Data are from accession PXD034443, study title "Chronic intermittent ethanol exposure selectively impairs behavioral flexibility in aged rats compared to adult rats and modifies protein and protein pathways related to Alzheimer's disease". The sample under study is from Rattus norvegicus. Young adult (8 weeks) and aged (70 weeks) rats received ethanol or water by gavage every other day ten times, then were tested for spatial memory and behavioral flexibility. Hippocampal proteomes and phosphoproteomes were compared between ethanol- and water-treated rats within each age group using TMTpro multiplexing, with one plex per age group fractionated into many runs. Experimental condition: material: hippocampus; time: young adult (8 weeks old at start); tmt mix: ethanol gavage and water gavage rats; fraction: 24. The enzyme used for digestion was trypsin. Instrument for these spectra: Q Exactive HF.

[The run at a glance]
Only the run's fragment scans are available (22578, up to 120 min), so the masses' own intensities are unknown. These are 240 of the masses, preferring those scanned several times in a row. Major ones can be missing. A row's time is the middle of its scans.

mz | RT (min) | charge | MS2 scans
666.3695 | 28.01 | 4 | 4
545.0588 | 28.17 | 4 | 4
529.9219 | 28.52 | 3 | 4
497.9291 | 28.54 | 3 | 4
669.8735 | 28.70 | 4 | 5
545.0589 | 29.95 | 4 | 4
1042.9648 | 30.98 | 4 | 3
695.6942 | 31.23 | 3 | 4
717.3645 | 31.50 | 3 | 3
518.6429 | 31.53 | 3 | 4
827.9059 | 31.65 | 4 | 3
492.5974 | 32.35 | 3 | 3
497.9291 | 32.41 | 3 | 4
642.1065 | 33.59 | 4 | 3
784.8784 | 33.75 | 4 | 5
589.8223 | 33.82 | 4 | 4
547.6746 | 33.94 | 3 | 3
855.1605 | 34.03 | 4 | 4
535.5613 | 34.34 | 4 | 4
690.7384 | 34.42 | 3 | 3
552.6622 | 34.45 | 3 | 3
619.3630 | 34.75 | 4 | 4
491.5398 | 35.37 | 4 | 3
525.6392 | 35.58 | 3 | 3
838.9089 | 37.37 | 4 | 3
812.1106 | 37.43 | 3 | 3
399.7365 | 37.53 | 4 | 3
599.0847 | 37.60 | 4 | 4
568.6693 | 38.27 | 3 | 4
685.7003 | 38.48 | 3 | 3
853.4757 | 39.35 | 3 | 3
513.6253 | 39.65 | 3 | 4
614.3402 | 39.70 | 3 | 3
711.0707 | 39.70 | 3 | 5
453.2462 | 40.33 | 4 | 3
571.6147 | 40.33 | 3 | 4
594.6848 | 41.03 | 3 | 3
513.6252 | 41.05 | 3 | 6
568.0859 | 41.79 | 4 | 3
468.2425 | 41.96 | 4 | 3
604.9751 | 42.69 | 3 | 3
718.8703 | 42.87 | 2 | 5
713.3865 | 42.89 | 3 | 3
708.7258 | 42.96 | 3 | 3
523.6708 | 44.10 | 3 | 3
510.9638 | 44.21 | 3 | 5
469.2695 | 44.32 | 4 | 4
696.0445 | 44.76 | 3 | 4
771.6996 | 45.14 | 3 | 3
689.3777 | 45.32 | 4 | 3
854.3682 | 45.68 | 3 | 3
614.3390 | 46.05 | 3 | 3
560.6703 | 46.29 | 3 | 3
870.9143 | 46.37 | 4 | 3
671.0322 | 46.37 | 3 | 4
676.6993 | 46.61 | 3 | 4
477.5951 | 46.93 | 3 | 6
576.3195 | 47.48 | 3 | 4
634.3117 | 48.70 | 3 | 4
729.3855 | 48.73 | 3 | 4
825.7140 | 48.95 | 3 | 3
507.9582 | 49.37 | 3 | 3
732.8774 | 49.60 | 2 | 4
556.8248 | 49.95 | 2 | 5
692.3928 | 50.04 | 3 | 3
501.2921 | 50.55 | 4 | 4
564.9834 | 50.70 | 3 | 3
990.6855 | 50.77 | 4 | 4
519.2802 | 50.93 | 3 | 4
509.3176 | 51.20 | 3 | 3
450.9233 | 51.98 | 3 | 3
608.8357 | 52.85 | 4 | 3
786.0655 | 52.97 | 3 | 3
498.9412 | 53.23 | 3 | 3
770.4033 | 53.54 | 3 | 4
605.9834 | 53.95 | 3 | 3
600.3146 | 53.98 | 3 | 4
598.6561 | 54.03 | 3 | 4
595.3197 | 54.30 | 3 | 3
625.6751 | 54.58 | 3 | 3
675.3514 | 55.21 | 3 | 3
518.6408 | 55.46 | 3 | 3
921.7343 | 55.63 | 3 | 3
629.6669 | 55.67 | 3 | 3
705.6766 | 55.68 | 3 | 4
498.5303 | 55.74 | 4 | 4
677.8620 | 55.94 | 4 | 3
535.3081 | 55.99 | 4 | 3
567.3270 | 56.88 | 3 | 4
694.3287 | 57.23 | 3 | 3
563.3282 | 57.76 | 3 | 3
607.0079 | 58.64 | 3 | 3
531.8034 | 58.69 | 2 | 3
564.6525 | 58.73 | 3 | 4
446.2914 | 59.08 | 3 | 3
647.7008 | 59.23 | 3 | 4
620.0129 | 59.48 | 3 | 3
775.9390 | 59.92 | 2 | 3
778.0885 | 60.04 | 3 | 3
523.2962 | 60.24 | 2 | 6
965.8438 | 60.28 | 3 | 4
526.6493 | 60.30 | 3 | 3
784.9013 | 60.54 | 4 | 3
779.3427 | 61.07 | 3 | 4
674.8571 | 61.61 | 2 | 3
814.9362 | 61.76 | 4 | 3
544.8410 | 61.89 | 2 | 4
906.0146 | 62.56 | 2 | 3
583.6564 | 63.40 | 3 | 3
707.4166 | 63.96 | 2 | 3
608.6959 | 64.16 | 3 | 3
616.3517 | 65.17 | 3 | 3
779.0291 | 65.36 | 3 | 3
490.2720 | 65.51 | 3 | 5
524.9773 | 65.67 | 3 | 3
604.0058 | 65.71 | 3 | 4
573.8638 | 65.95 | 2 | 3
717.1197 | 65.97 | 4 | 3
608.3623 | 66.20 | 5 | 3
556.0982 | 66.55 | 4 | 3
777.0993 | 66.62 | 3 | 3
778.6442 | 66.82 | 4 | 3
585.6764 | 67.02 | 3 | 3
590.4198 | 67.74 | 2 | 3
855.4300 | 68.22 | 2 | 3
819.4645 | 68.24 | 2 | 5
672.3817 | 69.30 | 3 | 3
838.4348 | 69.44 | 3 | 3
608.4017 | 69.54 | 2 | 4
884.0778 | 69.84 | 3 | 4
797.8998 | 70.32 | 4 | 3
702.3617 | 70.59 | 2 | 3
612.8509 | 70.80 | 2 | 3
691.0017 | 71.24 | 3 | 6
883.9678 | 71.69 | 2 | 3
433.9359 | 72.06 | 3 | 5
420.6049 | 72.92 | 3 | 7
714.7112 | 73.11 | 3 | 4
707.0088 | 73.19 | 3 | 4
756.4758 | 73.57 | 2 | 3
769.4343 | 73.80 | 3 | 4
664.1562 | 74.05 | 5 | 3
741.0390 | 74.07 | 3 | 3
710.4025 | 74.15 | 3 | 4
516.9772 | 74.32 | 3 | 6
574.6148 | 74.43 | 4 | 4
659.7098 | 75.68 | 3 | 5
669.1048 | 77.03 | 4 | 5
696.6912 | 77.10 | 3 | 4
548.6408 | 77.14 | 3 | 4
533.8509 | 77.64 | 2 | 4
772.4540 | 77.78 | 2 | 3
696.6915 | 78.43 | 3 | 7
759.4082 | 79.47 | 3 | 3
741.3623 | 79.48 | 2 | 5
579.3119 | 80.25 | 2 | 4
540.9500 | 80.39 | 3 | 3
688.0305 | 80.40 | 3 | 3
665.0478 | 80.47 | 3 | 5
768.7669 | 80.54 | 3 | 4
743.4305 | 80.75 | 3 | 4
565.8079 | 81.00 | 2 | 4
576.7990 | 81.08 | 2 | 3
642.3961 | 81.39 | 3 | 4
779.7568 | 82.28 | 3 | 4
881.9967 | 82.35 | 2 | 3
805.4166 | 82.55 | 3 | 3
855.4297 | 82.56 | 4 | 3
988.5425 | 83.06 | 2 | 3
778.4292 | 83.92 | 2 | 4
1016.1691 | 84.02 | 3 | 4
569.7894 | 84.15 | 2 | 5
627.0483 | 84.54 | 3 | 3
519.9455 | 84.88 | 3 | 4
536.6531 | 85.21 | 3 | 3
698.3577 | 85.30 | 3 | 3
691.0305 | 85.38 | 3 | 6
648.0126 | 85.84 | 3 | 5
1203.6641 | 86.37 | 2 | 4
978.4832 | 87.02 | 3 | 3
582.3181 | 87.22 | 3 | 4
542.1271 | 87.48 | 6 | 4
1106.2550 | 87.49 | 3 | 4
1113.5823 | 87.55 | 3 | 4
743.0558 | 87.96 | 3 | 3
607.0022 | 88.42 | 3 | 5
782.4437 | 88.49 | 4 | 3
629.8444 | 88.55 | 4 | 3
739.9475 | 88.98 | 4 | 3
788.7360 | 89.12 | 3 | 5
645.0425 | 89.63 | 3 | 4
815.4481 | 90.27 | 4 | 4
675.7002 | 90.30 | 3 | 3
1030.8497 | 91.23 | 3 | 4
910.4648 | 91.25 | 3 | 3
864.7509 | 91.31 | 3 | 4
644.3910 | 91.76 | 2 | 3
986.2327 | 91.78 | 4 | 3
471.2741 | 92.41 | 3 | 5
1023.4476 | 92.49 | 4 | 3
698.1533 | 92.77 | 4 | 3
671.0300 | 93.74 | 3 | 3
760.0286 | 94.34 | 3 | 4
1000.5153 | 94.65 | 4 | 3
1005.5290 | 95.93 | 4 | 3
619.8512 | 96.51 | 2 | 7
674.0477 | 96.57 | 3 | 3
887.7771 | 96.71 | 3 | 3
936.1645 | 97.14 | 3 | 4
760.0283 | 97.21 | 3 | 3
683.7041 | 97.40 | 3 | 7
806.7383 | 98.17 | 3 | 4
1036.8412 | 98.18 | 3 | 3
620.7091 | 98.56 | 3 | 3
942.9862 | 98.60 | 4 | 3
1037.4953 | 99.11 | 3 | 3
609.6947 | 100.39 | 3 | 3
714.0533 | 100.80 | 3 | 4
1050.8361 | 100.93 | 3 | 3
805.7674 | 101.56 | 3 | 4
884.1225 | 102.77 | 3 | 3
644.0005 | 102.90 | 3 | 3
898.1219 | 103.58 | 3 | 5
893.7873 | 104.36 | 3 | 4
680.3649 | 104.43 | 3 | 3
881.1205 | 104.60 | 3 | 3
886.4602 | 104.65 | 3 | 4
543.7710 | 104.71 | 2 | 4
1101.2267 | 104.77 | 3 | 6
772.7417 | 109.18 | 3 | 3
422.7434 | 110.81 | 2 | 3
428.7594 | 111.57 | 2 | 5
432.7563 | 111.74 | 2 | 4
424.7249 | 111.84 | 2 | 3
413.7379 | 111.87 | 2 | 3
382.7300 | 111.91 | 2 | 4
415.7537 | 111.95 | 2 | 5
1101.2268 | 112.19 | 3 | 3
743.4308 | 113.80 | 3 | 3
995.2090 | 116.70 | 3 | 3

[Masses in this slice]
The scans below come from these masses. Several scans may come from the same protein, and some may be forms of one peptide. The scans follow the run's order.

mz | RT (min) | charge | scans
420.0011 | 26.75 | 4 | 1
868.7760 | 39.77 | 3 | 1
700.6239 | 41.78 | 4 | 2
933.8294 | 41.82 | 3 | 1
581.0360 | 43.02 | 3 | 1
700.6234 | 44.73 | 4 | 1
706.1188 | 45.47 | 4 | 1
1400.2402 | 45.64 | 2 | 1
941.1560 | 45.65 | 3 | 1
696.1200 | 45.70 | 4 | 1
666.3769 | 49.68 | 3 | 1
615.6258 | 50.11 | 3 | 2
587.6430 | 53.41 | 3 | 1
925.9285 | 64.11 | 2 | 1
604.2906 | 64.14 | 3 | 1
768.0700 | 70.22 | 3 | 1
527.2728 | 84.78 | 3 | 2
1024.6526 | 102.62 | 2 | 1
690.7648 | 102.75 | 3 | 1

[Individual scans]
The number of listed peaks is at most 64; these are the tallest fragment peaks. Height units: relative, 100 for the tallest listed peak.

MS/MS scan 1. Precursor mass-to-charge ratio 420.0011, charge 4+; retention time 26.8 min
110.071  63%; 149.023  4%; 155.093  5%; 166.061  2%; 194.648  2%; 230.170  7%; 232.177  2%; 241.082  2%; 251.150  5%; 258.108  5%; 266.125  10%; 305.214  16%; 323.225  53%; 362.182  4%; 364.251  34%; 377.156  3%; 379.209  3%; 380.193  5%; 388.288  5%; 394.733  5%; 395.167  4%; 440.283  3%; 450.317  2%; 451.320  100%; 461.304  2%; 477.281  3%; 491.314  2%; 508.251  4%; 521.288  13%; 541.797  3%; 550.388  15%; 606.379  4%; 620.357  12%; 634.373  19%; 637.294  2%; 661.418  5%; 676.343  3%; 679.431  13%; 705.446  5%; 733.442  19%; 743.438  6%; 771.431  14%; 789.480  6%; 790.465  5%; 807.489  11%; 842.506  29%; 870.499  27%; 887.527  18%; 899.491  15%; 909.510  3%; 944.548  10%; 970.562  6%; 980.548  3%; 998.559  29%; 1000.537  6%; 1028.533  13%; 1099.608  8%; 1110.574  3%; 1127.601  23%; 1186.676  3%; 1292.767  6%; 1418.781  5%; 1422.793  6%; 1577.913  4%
Peaks accounted for:
110.071,Imm-H
251.150,internal-LH
258.108,internal-QE
266.125,internal-HQ
305.214,cleaved tag
362.182,internal-ELH-H2O
377.156,internal-HQE-H2O
379.209,internal-LHQ
380.193,internal-ELH
395.167,internal-HQE
451.320,y1
491.314,b2
508.251,internal-ELHQ
550.388,y2
620.357,b3
661.418,y3-H2O
679.431,y3
705.446,a4
733.442,b4
789.480,y4-H2O
790.465,y4-NH3
807.489,y4
842.506,a5
870.499,b5
944.548,y5
970.562,a6
980.548,b6-H2O
998.559,b6
1099.608,a7
1110.574,b7-NH3
1127.601,b7
1186.676,y7
Peptide call: (tmtpro)-VSELHQEVK(tmtpro)
Match confidence: very strong, 99%
Other candidates: none close
Source protein: Protein kinase C and casein kinase substrate in neurons protein 1 (Pacsin1, Q9Z0W5)

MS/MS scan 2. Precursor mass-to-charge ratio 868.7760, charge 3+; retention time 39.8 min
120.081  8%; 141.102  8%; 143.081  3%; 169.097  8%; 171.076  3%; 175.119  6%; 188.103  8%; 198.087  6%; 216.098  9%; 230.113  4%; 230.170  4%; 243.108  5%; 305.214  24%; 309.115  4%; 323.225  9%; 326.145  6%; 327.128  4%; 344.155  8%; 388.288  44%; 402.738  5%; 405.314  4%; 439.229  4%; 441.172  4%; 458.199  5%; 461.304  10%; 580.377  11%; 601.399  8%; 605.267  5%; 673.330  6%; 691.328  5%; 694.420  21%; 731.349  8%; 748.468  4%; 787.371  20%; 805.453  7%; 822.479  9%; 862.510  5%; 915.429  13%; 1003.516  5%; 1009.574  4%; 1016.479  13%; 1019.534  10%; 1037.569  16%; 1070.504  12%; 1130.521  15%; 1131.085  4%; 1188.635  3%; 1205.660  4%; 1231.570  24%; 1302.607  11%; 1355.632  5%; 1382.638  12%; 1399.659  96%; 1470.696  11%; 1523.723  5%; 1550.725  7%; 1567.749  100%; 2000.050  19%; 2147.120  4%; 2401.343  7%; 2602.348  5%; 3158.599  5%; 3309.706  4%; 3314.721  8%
Peaks accounted for:
120.081,Imm-F
141.102,internal-PA-CO
169.097,internal-PA
175.119,y1
188.103,a2
198.087,b2-H2O
216.098,b2
230.113,internal-TQ
243.108,internal-QN
305.214,cleaved tag
326.145,b3-H2O
327.128,b3-NH3
344.155,b3
439.229,y3
441.172,b4-NH3
458.199,b4
580.377,internal-FK(tmtpro)
601.399,internal-K(tmtpro)PA
605.267,b5
673.330,y5
691.328,y12-H2O 2+
694.420,internal-NFK(tmtpro)
748.468,internal-FK(tmtpro)PA
787.371,y6
822.479,internal-QNFK(tmtpro)
915.429,y7
1009.574,a6
1016.479,y8
1037.569,b6
1130.521,y9
1131.085,y17 2+
1188.635,b8-NH3
1205.660,b8
1231.570,y10
1302.607,y11
1382.638,y12-NH3
1399.659,y12
1470.696,y13
1550.725,y14-NH3
1567.749,y14
2000.050,y15
2147.120,y16
Peptide call: NTQNFK(tmtpro)PAPATNTQNYATYR
Match confidence: very strong, 99%
Other candidates: none close
Source protein: Glutamate receptor 3 (Gria3, P19492)

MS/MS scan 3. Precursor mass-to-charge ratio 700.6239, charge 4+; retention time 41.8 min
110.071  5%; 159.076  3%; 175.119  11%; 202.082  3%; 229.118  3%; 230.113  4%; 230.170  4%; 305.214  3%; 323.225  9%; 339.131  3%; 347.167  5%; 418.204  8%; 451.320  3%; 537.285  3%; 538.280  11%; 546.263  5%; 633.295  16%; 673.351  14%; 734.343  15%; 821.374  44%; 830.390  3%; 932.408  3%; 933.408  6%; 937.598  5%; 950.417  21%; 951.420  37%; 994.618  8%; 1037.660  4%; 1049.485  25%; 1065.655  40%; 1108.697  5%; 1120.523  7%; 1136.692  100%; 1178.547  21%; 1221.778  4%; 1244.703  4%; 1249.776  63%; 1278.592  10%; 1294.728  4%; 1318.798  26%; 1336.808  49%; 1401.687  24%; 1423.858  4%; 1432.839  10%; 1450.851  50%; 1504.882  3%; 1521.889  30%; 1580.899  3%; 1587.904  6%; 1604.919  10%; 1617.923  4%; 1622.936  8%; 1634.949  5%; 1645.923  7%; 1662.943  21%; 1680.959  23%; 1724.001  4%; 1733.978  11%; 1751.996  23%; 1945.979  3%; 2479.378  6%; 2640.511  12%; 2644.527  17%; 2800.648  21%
Peaks accounted for:
159.076,internal-TG
175.119,y1
202.082,internal-SN
229.118,internal-VE
230.113,internal-ATG
305.214,cleaved tag
347.167,y3
418.204,y4
546.263,y5
633.295,y6
734.343,y7
821.374,y8
932.408,y9-H2O
937.598,b3
950.417,y9
994.618,b4
1037.660,a5
1049.485,y10
1065.655,b5
1108.697,a6
1120.523,y11
1136.692,b6
1221.778,a7
1249.776,b7
1278.592,y13
1318.798,b8-H2O
1336.808,b8
1432.839,b9-H2O
1450.851,b9
1521.889,b10
1604.919,b11-H2O
1622.936,b11
1662.943,b12-NH3
1733.978,b13-NH3
Peptide call: (tmtpro)-K(tmtpro)AEGAALSNATGAVESTSQAGDR
Match confidence: very strong, 99%
Other candidates: none close
Source protein: Protein kinase C and casein kinase substrate in neurons protein 1 (Pacsin1, Q9Z0W5)

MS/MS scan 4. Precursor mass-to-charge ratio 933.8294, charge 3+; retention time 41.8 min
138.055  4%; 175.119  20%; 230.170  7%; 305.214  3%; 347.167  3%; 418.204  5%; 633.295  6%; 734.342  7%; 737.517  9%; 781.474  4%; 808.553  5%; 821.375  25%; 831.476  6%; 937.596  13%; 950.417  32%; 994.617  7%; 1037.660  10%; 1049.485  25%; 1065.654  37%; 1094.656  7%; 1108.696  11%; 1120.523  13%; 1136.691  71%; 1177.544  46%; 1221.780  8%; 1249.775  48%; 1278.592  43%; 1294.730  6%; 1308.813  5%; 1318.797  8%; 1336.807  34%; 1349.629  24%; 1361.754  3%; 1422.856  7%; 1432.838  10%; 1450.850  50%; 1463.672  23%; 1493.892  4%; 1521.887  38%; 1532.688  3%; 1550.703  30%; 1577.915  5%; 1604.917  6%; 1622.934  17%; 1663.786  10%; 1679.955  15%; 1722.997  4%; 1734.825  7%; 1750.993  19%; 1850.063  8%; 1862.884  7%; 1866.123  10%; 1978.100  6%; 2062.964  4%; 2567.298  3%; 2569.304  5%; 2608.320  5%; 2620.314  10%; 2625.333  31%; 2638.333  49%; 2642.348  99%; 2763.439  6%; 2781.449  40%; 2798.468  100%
Same neutral mass as scan 3, in a different charge state and at about the same time. The peaks in common include scan 3's y4, y6, y7, y8, y9, y10, y11 and y13.
Peaks accounted for:
175.119,y1
305.214,cleaved tag
347.167,y3
418.204,y4
633.295,y6
734.342,y7
737.517,b1
808.553,b2
821.375,y8
831.476,b12-H2O 2+
937.596,b3
950.417,y9
994.617,b4
1037.660,a5
1049.485,y10
1065.654,b5
1108.696,a6
1120.523,y11
1136.691,b6
1177.544,y12
1221.780,a7
1249.775,b7
1278.592,y13
1308.813,a8
1318.797,b8-H2O
1336.807,b8
1349.629,y14
1422.856,a9
1432.838,b9-H2O
1450.850,b9
1463.672,y15
1493.892,a10
1521.887,b10
1532.688,y16-H2O
1550.703,y16
1604.917,b11-H2O
1622.934,b11
1663.786,y17
1679.955,b12
1722.997,a13
1734.825,y18
1750.993,b13
1850.063,b14
1862.884,y20
2062.964,y22
2608.320,b22-NH3
Peptide call: (tmtpro)-K(tmtpro)AEGAALSNATGAVESTSQAGDR
Match confidence: very strong, 99%
Other candidates: none close
Source protein: Protein kinase C and casein kinase substrate in neurons protein 1 (Pacsin1, Q9Z0W5)

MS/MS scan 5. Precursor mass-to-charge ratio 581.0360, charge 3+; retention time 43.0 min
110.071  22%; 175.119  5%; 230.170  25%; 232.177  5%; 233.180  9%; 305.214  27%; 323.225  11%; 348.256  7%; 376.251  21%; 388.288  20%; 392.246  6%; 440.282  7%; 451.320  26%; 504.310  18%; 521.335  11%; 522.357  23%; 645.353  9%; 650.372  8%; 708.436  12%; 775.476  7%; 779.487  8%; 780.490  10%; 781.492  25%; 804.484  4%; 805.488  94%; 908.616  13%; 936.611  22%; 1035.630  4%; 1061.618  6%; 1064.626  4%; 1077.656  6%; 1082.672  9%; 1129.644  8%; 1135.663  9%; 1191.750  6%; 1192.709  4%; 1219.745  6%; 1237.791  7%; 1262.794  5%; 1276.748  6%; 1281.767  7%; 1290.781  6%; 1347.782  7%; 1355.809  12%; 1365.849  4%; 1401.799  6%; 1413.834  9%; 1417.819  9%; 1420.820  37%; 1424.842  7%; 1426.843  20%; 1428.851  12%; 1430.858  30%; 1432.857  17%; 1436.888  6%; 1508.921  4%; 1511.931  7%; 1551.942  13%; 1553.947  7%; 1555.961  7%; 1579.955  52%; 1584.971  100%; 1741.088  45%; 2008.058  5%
Peaks accounted for:
305.214,cleaved tag
348.256,a1
376.251,b1
451.320,y1
504.310,b2
522.357,y2
708.436,y3
805.488,y4
908.616,a3
936.611,b3
1191.750,a5
1219.745,b5
1237.791,y5
1262.794,a6
1290.781,b6
1365.849,y6
1741.088,prec
Peptide call: (tmtpro)-AQK(tmtpro)PWAK(tmtpro)
Match confidence: very strong, 99%
Other candidates: none close
Source protein: Protein kinase C and casein kinase substrate in neurons protein 1 (Pacsin1, Q9Z0W5) (or a close relative)

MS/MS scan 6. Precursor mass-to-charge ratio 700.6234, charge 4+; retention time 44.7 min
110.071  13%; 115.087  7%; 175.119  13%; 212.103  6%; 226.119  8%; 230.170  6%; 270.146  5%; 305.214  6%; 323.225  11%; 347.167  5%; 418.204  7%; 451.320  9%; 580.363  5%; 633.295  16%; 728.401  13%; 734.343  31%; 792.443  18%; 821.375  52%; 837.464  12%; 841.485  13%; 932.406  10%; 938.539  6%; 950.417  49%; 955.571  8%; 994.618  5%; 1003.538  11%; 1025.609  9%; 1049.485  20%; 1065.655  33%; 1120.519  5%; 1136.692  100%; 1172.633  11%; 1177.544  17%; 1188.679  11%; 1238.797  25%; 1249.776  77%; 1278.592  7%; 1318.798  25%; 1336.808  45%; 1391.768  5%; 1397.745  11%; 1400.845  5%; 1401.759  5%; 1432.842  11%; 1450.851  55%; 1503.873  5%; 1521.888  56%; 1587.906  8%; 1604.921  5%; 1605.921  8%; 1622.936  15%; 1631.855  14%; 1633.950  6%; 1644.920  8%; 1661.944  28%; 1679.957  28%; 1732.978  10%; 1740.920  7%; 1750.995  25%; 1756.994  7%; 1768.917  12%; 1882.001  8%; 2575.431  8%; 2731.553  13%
The same neutral mass as scan 4, at another charge, but 3 min later. Recurring here: that scan's y6, y7, y8, y9, y10, y11, y12 and y13.
Peaks accounted for:
175.119,y1
305.214,cleaved tag
347.167,y3
418.204,y4
633.295,y6
734.343,y7
821.375,y8
932.406,y9-H2O
950.417,y9
994.618,b4
1049.485,y10
1065.655,b5
1120.519,y11
1136.692,b6
1177.544,y12
1249.776,b7
1278.592,y13
1318.798,b8-H2O
1336.808,b8
1432.842,b9-H2O
1450.851,b9
1503.873,b10-H2O
1521.888,b10
1604.921,b11-H2O
1605.921,b11-NH3
1622.936,b11
1661.944,b12-H2O
1679.957,b12
1732.978,b13-H2O
1750.995,b13
Peptide call: (tmtpro)-K(tmtpro)AEGAALSNATGAVESTSQAGDR
Match confidence: very strong, 99%
Other candidates: none close
Source protein: Protein kinase C and casein kinase substrate in neurons protein 1 (Pacsin1, Q9Z0W5)

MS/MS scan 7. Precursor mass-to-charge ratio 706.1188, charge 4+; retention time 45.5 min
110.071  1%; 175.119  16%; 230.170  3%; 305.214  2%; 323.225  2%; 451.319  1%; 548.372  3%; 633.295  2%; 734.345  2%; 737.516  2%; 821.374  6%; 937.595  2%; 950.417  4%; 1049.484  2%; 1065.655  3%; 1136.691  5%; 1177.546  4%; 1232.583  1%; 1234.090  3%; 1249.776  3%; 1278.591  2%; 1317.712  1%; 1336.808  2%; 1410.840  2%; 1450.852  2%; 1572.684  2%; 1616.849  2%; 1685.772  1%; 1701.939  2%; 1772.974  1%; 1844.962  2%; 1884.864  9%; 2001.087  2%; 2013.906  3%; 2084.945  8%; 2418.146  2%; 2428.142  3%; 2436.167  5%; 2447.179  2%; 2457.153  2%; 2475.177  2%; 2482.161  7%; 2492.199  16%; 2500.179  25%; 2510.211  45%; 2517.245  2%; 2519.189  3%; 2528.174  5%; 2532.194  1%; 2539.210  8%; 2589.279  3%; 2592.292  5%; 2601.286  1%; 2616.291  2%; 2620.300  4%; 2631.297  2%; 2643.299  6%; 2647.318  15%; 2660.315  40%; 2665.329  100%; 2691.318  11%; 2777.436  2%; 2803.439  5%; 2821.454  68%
Peaks accounted for: -
Peptide call: none found

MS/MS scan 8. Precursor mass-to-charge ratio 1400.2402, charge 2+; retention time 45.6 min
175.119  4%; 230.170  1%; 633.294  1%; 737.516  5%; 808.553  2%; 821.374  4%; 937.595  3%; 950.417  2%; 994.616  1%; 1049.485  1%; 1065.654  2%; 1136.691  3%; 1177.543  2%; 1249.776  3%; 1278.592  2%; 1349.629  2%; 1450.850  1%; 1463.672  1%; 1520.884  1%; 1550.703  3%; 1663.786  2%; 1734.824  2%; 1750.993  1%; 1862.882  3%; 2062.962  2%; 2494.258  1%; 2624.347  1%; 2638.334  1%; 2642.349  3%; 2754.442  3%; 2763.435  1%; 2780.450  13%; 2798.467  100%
The same neutral mass as scan 4, in a different charge state, but 4 min later. The peaks in common include scan 4's y13, y14, y15, y16, y17, y18, y20 and y22.
Peaks accounted for:
175.119,y1
633.294,y6
737.516,b1
808.553,b2
821.374,y8
937.595,b3
950.417,y9
994.616,b4
1049.485,y10
1065.654,b5
1136.691,b6
1177.543,y12
1249.776,b7
1278.592,y13
1349.629,y14
1450.850,b9
1463.672,y15
1550.703,y16
1663.786,y17
1734.824,y18
1750.993,b13
1862.882,y20
2062.962,y22
Peptide call: (tmtpro)-K(tmtpro)AEGAALSNATGAVESTSQAGDR
Match confidence: very strong, 99%
Other candidates: none close
Source protein: Protein kinase C and casein kinase substrate in neurons protein 1 (Pacsin1, Q9Z0W5)

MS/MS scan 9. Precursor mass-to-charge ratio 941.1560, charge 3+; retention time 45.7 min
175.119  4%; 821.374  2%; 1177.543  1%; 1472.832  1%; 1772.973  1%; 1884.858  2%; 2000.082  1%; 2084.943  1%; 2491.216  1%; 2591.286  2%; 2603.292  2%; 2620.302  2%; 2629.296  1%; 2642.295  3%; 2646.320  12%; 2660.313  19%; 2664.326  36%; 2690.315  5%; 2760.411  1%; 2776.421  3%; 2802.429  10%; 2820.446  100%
Peaks accounted for:
175.119,y1
821.374,y8
1177.543,y12
1472.832,b9
1772.973,b13
2084.943,y22
Peptide call: (tmtpro)-K(tmtpro)AEGAALSNATGAVESTSQAGDR, carrying a sodium ion in place of a proton (+21.982 Da) at an undetermined site
Match confidence: weak, 40%
Other candidates: none close
Source protein: Protein kinase C and casein kinase substrate in neurons protein 1 (Pacsin1, Q9Z0W5), if the peptide is right

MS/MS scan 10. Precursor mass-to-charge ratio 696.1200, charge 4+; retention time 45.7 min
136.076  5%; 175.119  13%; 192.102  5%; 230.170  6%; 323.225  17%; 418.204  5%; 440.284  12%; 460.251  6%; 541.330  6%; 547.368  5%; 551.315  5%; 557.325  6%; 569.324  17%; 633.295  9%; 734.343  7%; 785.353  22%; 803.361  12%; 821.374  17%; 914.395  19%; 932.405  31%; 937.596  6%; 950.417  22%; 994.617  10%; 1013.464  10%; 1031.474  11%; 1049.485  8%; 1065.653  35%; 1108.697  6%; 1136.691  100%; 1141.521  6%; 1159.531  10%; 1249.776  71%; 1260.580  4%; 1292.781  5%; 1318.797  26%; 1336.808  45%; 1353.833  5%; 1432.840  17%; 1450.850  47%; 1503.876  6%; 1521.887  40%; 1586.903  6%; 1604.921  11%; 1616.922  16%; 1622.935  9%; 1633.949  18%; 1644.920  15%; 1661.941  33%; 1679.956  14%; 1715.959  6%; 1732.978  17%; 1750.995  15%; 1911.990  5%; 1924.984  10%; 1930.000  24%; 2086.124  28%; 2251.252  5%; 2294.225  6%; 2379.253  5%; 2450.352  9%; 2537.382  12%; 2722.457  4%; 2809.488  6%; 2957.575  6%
Peaks accounted for: -
Peptide call: none found

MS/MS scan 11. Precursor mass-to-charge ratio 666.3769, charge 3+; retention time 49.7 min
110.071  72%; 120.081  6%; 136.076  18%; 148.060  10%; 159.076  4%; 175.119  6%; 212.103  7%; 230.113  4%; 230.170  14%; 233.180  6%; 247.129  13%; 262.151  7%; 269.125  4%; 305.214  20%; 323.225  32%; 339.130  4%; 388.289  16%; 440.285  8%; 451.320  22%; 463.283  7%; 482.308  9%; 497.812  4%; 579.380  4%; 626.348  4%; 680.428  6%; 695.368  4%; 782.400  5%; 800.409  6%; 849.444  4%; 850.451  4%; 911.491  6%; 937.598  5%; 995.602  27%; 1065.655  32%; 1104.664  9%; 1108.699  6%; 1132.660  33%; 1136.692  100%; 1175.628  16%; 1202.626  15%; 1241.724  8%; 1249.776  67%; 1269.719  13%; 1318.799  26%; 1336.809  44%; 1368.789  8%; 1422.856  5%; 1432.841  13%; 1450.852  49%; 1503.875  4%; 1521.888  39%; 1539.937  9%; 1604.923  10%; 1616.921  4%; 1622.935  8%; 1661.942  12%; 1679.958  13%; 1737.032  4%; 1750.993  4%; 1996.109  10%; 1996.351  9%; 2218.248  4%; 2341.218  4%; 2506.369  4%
Relative to scan 6, this peptide measures about 802.36 Da lighter. Recurring here: that scan's b6, b7, b8, b9, b10, b11, b12 and b13. Moved by the same mass: that scan's y9 to 148.060 (y1 here), y10 to 247.129 (y2 here).
Peaks accounted for:
148.060,y1
159.076,internal-TG
212.103,internal-ATG-H2O
230.113,internal-ATG
247.129,y2
305.214,cleaved tag
497.812,b4 2+
937.598,b3
1065.655,b5
1108.699,a6
1136.692,b6
1249.776,b7
1318.799,b8-H2O
1336.809,b8
1422.856,a9
1432.841,b9-H2O
1450.852,b9
1503.875,b10-H2O
1521.888,b10
1604.923,b11-H2O
1622.935,b11
1661.942,b12-H2O
1679.958,b12
1750.993,b13
Peptide call: (tmtpro)-K(tmtpro)AEGAALSNATGAVE
Match confidence: very strong, 99%
Other candidates: none close
Source protein: Protein kinase C and casein kinase substrate in neurons protein 1 (Pacsin1, Q9Z0W5)

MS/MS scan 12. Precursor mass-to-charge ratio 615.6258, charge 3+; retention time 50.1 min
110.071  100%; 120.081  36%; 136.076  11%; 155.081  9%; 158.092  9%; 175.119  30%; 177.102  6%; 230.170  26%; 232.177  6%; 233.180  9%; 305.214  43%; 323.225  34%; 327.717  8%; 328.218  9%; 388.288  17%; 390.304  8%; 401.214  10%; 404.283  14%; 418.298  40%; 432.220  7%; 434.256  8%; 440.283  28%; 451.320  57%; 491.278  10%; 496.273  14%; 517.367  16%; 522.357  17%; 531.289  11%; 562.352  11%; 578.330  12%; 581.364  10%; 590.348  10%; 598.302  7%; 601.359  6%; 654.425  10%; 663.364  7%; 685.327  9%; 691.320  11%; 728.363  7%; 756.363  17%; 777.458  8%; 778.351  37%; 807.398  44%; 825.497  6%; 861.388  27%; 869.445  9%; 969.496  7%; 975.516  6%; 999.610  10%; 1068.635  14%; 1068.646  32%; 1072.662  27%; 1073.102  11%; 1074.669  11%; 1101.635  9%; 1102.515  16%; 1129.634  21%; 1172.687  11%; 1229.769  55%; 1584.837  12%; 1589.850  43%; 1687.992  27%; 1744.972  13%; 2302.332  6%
Peaks accounted for:
158.092,y1-NH3
175.119,y1
305.214,cleaved tag
390.304,a1
418.298,b1
432.220,y3
531.289,y4
578.330,b2
691.320,y5
778.351,y6
807.398,b4
861.388,y7-CH4SO
Peptide call: (tmtpro)-LC(cam)NDLM(ox)SC(cam)VQER
Match confidence: very strong, 99%
Other candidates: none close
Source protein: Protein kinase C and casein kinase substrate in neurons protein 1 (Pacsin1, Q9Z0W5)

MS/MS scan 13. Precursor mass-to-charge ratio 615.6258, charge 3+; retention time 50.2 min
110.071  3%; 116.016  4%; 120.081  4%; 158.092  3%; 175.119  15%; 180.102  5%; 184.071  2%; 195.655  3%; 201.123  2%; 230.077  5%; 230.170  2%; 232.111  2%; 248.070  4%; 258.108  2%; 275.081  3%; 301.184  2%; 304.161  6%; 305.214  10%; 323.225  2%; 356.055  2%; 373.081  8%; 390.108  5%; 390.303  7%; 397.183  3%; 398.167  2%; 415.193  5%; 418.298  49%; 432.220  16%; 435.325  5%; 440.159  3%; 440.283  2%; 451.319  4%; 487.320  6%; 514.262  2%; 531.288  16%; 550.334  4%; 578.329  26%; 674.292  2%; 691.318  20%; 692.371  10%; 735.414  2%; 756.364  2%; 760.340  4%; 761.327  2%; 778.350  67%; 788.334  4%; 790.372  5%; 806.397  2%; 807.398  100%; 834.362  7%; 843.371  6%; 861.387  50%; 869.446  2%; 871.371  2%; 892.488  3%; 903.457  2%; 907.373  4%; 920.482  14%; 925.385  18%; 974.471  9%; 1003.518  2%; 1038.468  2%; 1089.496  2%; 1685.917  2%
The same precursor as scan 12 and at about the same time. Shared peaks include that scan's b1, b2, b4, y1, y3, y4, y5 and y6.
Peaks accounted for:
158.092,y1-NH3
175.119,y1
230.077,internal-ND
248.070,internal-SC(cam)
258.108,internal-QE
275.081,internal-C(cam)N
304.161,y2
305.214,cleaved tag
390.108,internal-C(cam)ND
390.303,a1
415.193,y3-NH3
418.298,b1
432.220,y3
514.262,y4-NH3
531.288,y4
550.334,a2
578.329,b2
674.292,y5-NH3
691.318,y5
692.371,b3
760.340,y6-H2O
761.327,y6-NH3
778.350,y6
790.372,b4-NH3
807.398,b4
861.387,y7-CH4SO
892.488,a5
903.457,b5-NH3
907.373,y7-H2O
920.482,b5
925.385,y7
974.471,y8-CH4SO
1003.518,b6-CH4SO
1038.468,y8
1089.496,y9-CH4SO
Peptide call: (tmtpro)-LC(cam)NDLM(ox)SC(cam)VQER
Match confidence: very strong, 99%
Other candidates: none close
Source protein: Protein kinase C and casein kinase substrate in neurons protein 1 (Pacsin1, Q9Z0W5)

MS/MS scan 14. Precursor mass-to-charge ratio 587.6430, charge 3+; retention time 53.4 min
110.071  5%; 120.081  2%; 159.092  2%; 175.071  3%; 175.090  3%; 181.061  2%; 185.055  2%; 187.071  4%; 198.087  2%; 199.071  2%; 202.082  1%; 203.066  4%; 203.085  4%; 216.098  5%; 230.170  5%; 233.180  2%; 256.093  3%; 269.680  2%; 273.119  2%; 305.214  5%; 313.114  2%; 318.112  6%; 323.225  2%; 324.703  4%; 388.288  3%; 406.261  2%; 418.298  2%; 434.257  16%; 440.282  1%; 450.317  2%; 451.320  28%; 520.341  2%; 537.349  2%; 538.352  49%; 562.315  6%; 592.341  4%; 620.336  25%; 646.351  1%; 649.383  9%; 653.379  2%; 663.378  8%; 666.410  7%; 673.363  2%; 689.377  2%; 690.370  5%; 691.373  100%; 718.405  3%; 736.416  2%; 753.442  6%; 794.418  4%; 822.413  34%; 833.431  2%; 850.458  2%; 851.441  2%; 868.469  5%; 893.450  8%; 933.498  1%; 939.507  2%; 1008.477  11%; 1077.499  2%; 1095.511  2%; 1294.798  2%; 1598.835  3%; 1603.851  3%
Peaks accounted for:
159.092,Imm-W
175.071,internal-DS-CO
175.090,internal-AM-CO
185.055,internal-DS-H2O
187.071,internal-AD
198.087,internal-SQ-H2O
203.066,internal-DS
203.085,internal-AM
216.098,internal-SQ
269.680,y2 2+
305.214,cleaved tag
318.112,internal-MAD
324.703,y3-H2O 2+
406.261,a1
434.257,b1
451.320,y1
520.341,y2-H2O
538.352,y2
592.341,a2
620.336,b2
649.383,y3-NH3
663.378,a3
666.410,y3
673.363,b3-H2O
691.373,b3
736.416,y4-NH3
753.442,y4
794.418,a4
822.413,b4
850.458,y5-H2O
851.441,y5-NH3
868.469,y5
893.450,b5
939.507,y6
1008.477,b6
1077.499,b7-H2O
1095.511,b7
Peptide call: (tmtpro)-EWAMADSQSK(tmtpro)
Match confidence: very strong, 99%
Other candidates: none close
Source protein: Amyloid beta precursor like protein 1 (Aplp1, A6J9X4)

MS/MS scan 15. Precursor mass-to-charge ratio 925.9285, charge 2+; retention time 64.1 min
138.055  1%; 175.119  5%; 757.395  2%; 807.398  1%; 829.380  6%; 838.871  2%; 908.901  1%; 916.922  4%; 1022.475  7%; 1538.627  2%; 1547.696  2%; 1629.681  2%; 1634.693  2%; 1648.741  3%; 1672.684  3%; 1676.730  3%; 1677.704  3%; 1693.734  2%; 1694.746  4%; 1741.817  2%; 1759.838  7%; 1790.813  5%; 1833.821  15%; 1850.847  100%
Peaks accounted for:
175.119,y1
829.380,b4
916.922,prec-H2O 2+
1022.475,y8
1547.696,b10
1648.741,a11
1676.730,b11
1850.847,prec
Peptide call: (tmtpro)-LC(cam)NDLMSC(cam)VQER + a sodium ion in place of a proton (+21.982 Da) (site open)
Match confidence: weak, 40%
Other candidates: none close
Source protein: Protein kinase C and casein kinase substrate in neurons protein 1 (Pacsin1, Q9Z0W5), if the peptide is right

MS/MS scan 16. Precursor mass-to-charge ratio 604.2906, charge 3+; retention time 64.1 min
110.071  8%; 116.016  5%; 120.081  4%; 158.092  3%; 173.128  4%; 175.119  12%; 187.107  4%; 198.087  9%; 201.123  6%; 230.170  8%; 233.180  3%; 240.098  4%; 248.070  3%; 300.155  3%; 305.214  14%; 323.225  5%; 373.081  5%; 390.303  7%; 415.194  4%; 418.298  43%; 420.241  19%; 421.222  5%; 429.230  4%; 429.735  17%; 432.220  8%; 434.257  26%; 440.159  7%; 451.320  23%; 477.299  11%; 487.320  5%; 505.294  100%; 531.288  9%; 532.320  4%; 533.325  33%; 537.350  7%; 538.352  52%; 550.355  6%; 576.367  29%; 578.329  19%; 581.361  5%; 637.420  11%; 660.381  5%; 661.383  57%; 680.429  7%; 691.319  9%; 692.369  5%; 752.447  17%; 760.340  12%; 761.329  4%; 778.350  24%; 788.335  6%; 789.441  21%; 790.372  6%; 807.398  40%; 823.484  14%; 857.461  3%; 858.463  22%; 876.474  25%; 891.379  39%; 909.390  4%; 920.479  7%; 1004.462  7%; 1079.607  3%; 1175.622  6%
Peaks accounted for:
158.092,y1-NH3
175.119,y1
305.214,cleaved tag
390.303,a1
415.194,y3-NH3
418.298,b1
432.220,y3
531.288,y4
578.329,b2
691.319,y5
692.369,b3
760.340,y6
790.372,b4-NH3
807.398,b4
891.379,y7
920.479,b5
1004.462,y8
Peptide call: (tmtpro)-LC(cam)NDLMS(-h2o)C(cam)VQER
Match confidence: very weak, 30%
Other candidates: none close
Source protein: Protein kinase C and casein kinase substrate in neurons protein 1 (Pacsin1, Q9Z0W5), if the peptide is right

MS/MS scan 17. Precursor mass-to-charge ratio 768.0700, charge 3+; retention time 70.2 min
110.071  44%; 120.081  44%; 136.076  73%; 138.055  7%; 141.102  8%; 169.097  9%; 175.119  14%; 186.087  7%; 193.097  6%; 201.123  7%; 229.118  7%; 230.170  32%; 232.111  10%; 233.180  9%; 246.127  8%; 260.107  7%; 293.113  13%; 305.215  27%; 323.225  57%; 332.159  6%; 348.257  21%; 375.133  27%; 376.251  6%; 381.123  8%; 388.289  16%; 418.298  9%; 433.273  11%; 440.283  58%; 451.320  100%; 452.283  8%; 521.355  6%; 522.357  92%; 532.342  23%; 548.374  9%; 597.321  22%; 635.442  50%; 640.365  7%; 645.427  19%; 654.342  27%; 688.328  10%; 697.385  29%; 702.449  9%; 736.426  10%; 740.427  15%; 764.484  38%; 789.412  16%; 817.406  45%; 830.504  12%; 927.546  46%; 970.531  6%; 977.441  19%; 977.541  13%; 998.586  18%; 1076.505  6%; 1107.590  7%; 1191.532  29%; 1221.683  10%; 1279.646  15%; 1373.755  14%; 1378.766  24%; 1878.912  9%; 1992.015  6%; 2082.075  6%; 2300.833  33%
Peaks accounted for:
136.076,Imm-Y
201.123,internal-DL-CO
229.118,internal-DL
232.111,internal-C(cam)V-CO
260.107,internal-C(cam)V
293.113,internal-YE
305.215,cleaved tag
375.133,internal-C(cam)VD
381.123,internal-GYC(cam)
440.283,a1
451.320,y1
522.357,y2
597.321,b2
635.442,y3
654.342,b3
764.484,y4
789.412,a4
817.406,b4
927.546,y5
977.441,b5
998.586,y6
1076.505,b6
1191.532,b7
Peptide call: (tmtpro)-YEGYC(cam)VDLAYEIAK(tmtpro)
Match confidence: very strong, 99%
Other candidates: none close
Source protein: Glutamate receptor 3 (Gria3, P19492)

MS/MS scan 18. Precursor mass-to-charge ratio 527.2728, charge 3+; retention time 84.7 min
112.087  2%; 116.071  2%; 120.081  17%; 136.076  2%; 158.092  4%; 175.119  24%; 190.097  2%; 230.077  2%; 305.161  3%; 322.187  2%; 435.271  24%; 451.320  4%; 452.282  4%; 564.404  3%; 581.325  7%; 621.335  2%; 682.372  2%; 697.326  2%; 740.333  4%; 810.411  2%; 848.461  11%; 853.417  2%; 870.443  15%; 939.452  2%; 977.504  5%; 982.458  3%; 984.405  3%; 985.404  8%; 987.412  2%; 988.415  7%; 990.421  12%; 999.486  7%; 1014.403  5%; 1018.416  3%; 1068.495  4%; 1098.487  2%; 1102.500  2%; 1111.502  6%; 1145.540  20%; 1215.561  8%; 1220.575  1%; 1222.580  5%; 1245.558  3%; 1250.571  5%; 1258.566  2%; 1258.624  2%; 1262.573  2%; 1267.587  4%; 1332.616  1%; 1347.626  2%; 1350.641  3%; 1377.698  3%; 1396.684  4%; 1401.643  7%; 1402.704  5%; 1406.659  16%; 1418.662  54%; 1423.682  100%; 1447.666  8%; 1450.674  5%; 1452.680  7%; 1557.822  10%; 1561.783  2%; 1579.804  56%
Peaks accounted for: -
Peptide call: unassigned

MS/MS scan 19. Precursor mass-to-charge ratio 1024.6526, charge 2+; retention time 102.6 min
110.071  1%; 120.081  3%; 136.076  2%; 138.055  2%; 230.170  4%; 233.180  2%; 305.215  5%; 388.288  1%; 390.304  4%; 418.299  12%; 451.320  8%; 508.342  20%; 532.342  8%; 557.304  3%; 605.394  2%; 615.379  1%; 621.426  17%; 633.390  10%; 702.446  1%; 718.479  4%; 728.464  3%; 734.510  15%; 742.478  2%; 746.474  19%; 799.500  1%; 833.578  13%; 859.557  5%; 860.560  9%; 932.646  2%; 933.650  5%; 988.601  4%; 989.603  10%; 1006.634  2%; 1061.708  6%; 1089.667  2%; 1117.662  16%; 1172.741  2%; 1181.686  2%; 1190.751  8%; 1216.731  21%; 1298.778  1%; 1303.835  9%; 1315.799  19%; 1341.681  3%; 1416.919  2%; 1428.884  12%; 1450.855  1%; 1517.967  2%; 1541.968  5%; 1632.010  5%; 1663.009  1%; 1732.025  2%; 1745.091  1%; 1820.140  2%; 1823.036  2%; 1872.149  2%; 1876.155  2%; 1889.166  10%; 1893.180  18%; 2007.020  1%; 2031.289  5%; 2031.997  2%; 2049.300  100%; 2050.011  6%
Peaks accounted for:
305.215,cleaved tag
390.304,a1
418.299,b1
451.320,y1
508.342,y2
532.342,b2
605.394,a3
615.379,b3-H2O
621.426,y3
633.390,b3
718.479,a4
728.464,b4-H2O
734.510,y4
746.474,b4
833.578,y5
859.557,b5
932.646,y6
988.601,b6
Peptide call: (tmtpro)-INTILEQVVILGK(tmtpro)
Match confidence: very strong, 99%
Other candidates: none close
Source protein: Glutamate receptor 3 (Gria3, P19492)

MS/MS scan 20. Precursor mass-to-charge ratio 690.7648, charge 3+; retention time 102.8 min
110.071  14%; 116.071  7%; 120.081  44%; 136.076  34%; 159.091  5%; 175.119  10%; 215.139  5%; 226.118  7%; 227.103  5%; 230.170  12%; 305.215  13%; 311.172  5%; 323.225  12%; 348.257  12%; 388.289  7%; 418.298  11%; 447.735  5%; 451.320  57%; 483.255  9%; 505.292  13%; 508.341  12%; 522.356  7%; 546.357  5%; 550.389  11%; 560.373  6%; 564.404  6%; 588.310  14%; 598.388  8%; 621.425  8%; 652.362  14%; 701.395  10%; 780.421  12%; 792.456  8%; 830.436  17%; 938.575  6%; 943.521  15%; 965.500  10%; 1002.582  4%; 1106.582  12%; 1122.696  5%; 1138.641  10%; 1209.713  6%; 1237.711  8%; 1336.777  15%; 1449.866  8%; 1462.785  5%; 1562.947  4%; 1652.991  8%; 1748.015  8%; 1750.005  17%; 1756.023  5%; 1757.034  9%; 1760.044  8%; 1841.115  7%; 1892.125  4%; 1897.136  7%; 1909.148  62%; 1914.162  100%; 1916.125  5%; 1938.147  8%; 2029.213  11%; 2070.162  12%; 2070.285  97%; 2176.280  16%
Against scan 19, this peptide measures about 21.98 Da heavier. Recurring here: scan 19's b1, y1, y2 and y3.
Peaks accounted for:
305.215,cleaved tag
418.298,b1
451.320,y1
508.341,y2
621.425,y3
1138.641,b7
1209.713,a8
1237.711,b8
1336.777,b9
1449.866,b10
1562.947,b11
1652.991,y12
2070.285,prec
Peptide call: (tmtpro)-INTILEQVVILGK(tmtpro) + a sodium ion in place of a proton (+21.982 Da) (site open)
Match confidence: strong, 90%
Other candidates: none close
Source protein: Glutamate receptor 3 (Gria3, P19492)

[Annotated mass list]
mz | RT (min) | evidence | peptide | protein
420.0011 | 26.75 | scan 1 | (tmtpro)-VSELHQEVK(tmtpro) | Pacsin1
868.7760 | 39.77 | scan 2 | NTQNFK(tmtpro)PAPATNTQNYATYR | Gria3
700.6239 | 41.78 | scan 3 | (tmtpro)-K(tmtpro)AEGAALSNATGAVESTSQAGDR | Pacsin1
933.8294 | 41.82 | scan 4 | (tmtpro)-K(tmtpro)AEGAALSNATGAVESTSQAGDR | Pacsin1
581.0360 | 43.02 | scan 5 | (tmtpro)-AQK(tmtpro)PWAK(tmtpro) | Pacsin1 (or a close relative)
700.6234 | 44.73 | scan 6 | (tmtpro)-K(tmtpro)AEGAALSNATGAVESTSQAGDR | Pacsin1
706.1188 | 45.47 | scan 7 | unlabelled | -
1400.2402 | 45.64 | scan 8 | (tmtpro)-K(tmtpro)AEGAALSNATGAVESTSQAGDR | Pacsin1
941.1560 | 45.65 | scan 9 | (tmtpro)-K(tmtpro)AEGAALSNATGAVESTSQAGDR plus a sodium ion in place of a proton (+21.982 Da), site not determined (only a guess) | Pacsin1, if the peptide is right
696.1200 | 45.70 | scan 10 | unlabelled | -
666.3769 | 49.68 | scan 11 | (tmtpro)-K(tmtpro)AEGAALSNATGAVE | Pacsin1
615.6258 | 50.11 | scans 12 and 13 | (tmtpro)-LC(cam)NDLM(ox)SC(cam)VQER | Pacsin1
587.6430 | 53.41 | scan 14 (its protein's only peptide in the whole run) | (tmtpro)-EWAMADSQSK(tmtpro) | Aplp1 (rests on one peptide)
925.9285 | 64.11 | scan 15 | (tmtpro)-LC(cam)NDLMSC(cam)VQER plus a sodium ion in place of a proton (+21.982 Da), site not determined (only a guess) | Pacsin1, if the peptide is right
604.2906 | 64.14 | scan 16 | (tmtpro)-LC(cam)NDLMS(-h2o)C(cam)VQER (only a guess) | Pacsin1, if the peptide is right
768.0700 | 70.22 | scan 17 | (tmtpro)-YEGYC(cam)VDLAYEIAK(tmtpro) | Gria3
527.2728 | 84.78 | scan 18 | unlabelled | -
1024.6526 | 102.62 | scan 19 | (tmtpro)-INTILEQVVILGK(tmtpro) | Gria3
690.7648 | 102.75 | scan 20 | (tmtpro)-INTILEQVVILGK(tmtpro) with a sodium ion in place of a proton (+21.982 Da); the site is not settled | Gria3

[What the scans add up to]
- Scans 1, 3, 4, 5, 6, 8, 11, 12 and 13: 5 peptides of Protein kinase C and casein kinase substrate in neurons protein 1 (Pacsin1, Q9Z0W5). These scans cover residues 35-46, 91-99, 139-145 and 319-341 of its 441 residues. 1 of the peptides could also come from a close relative. Scans 9, 15 and 16 may belong here too.
- Scans 2, 17, 19 and 20: 3 peptides of Glutamate receptor 3 (Gria3, P19492). These scans cover residues 220-232, 445-458 and 856-875 of its 888 residues.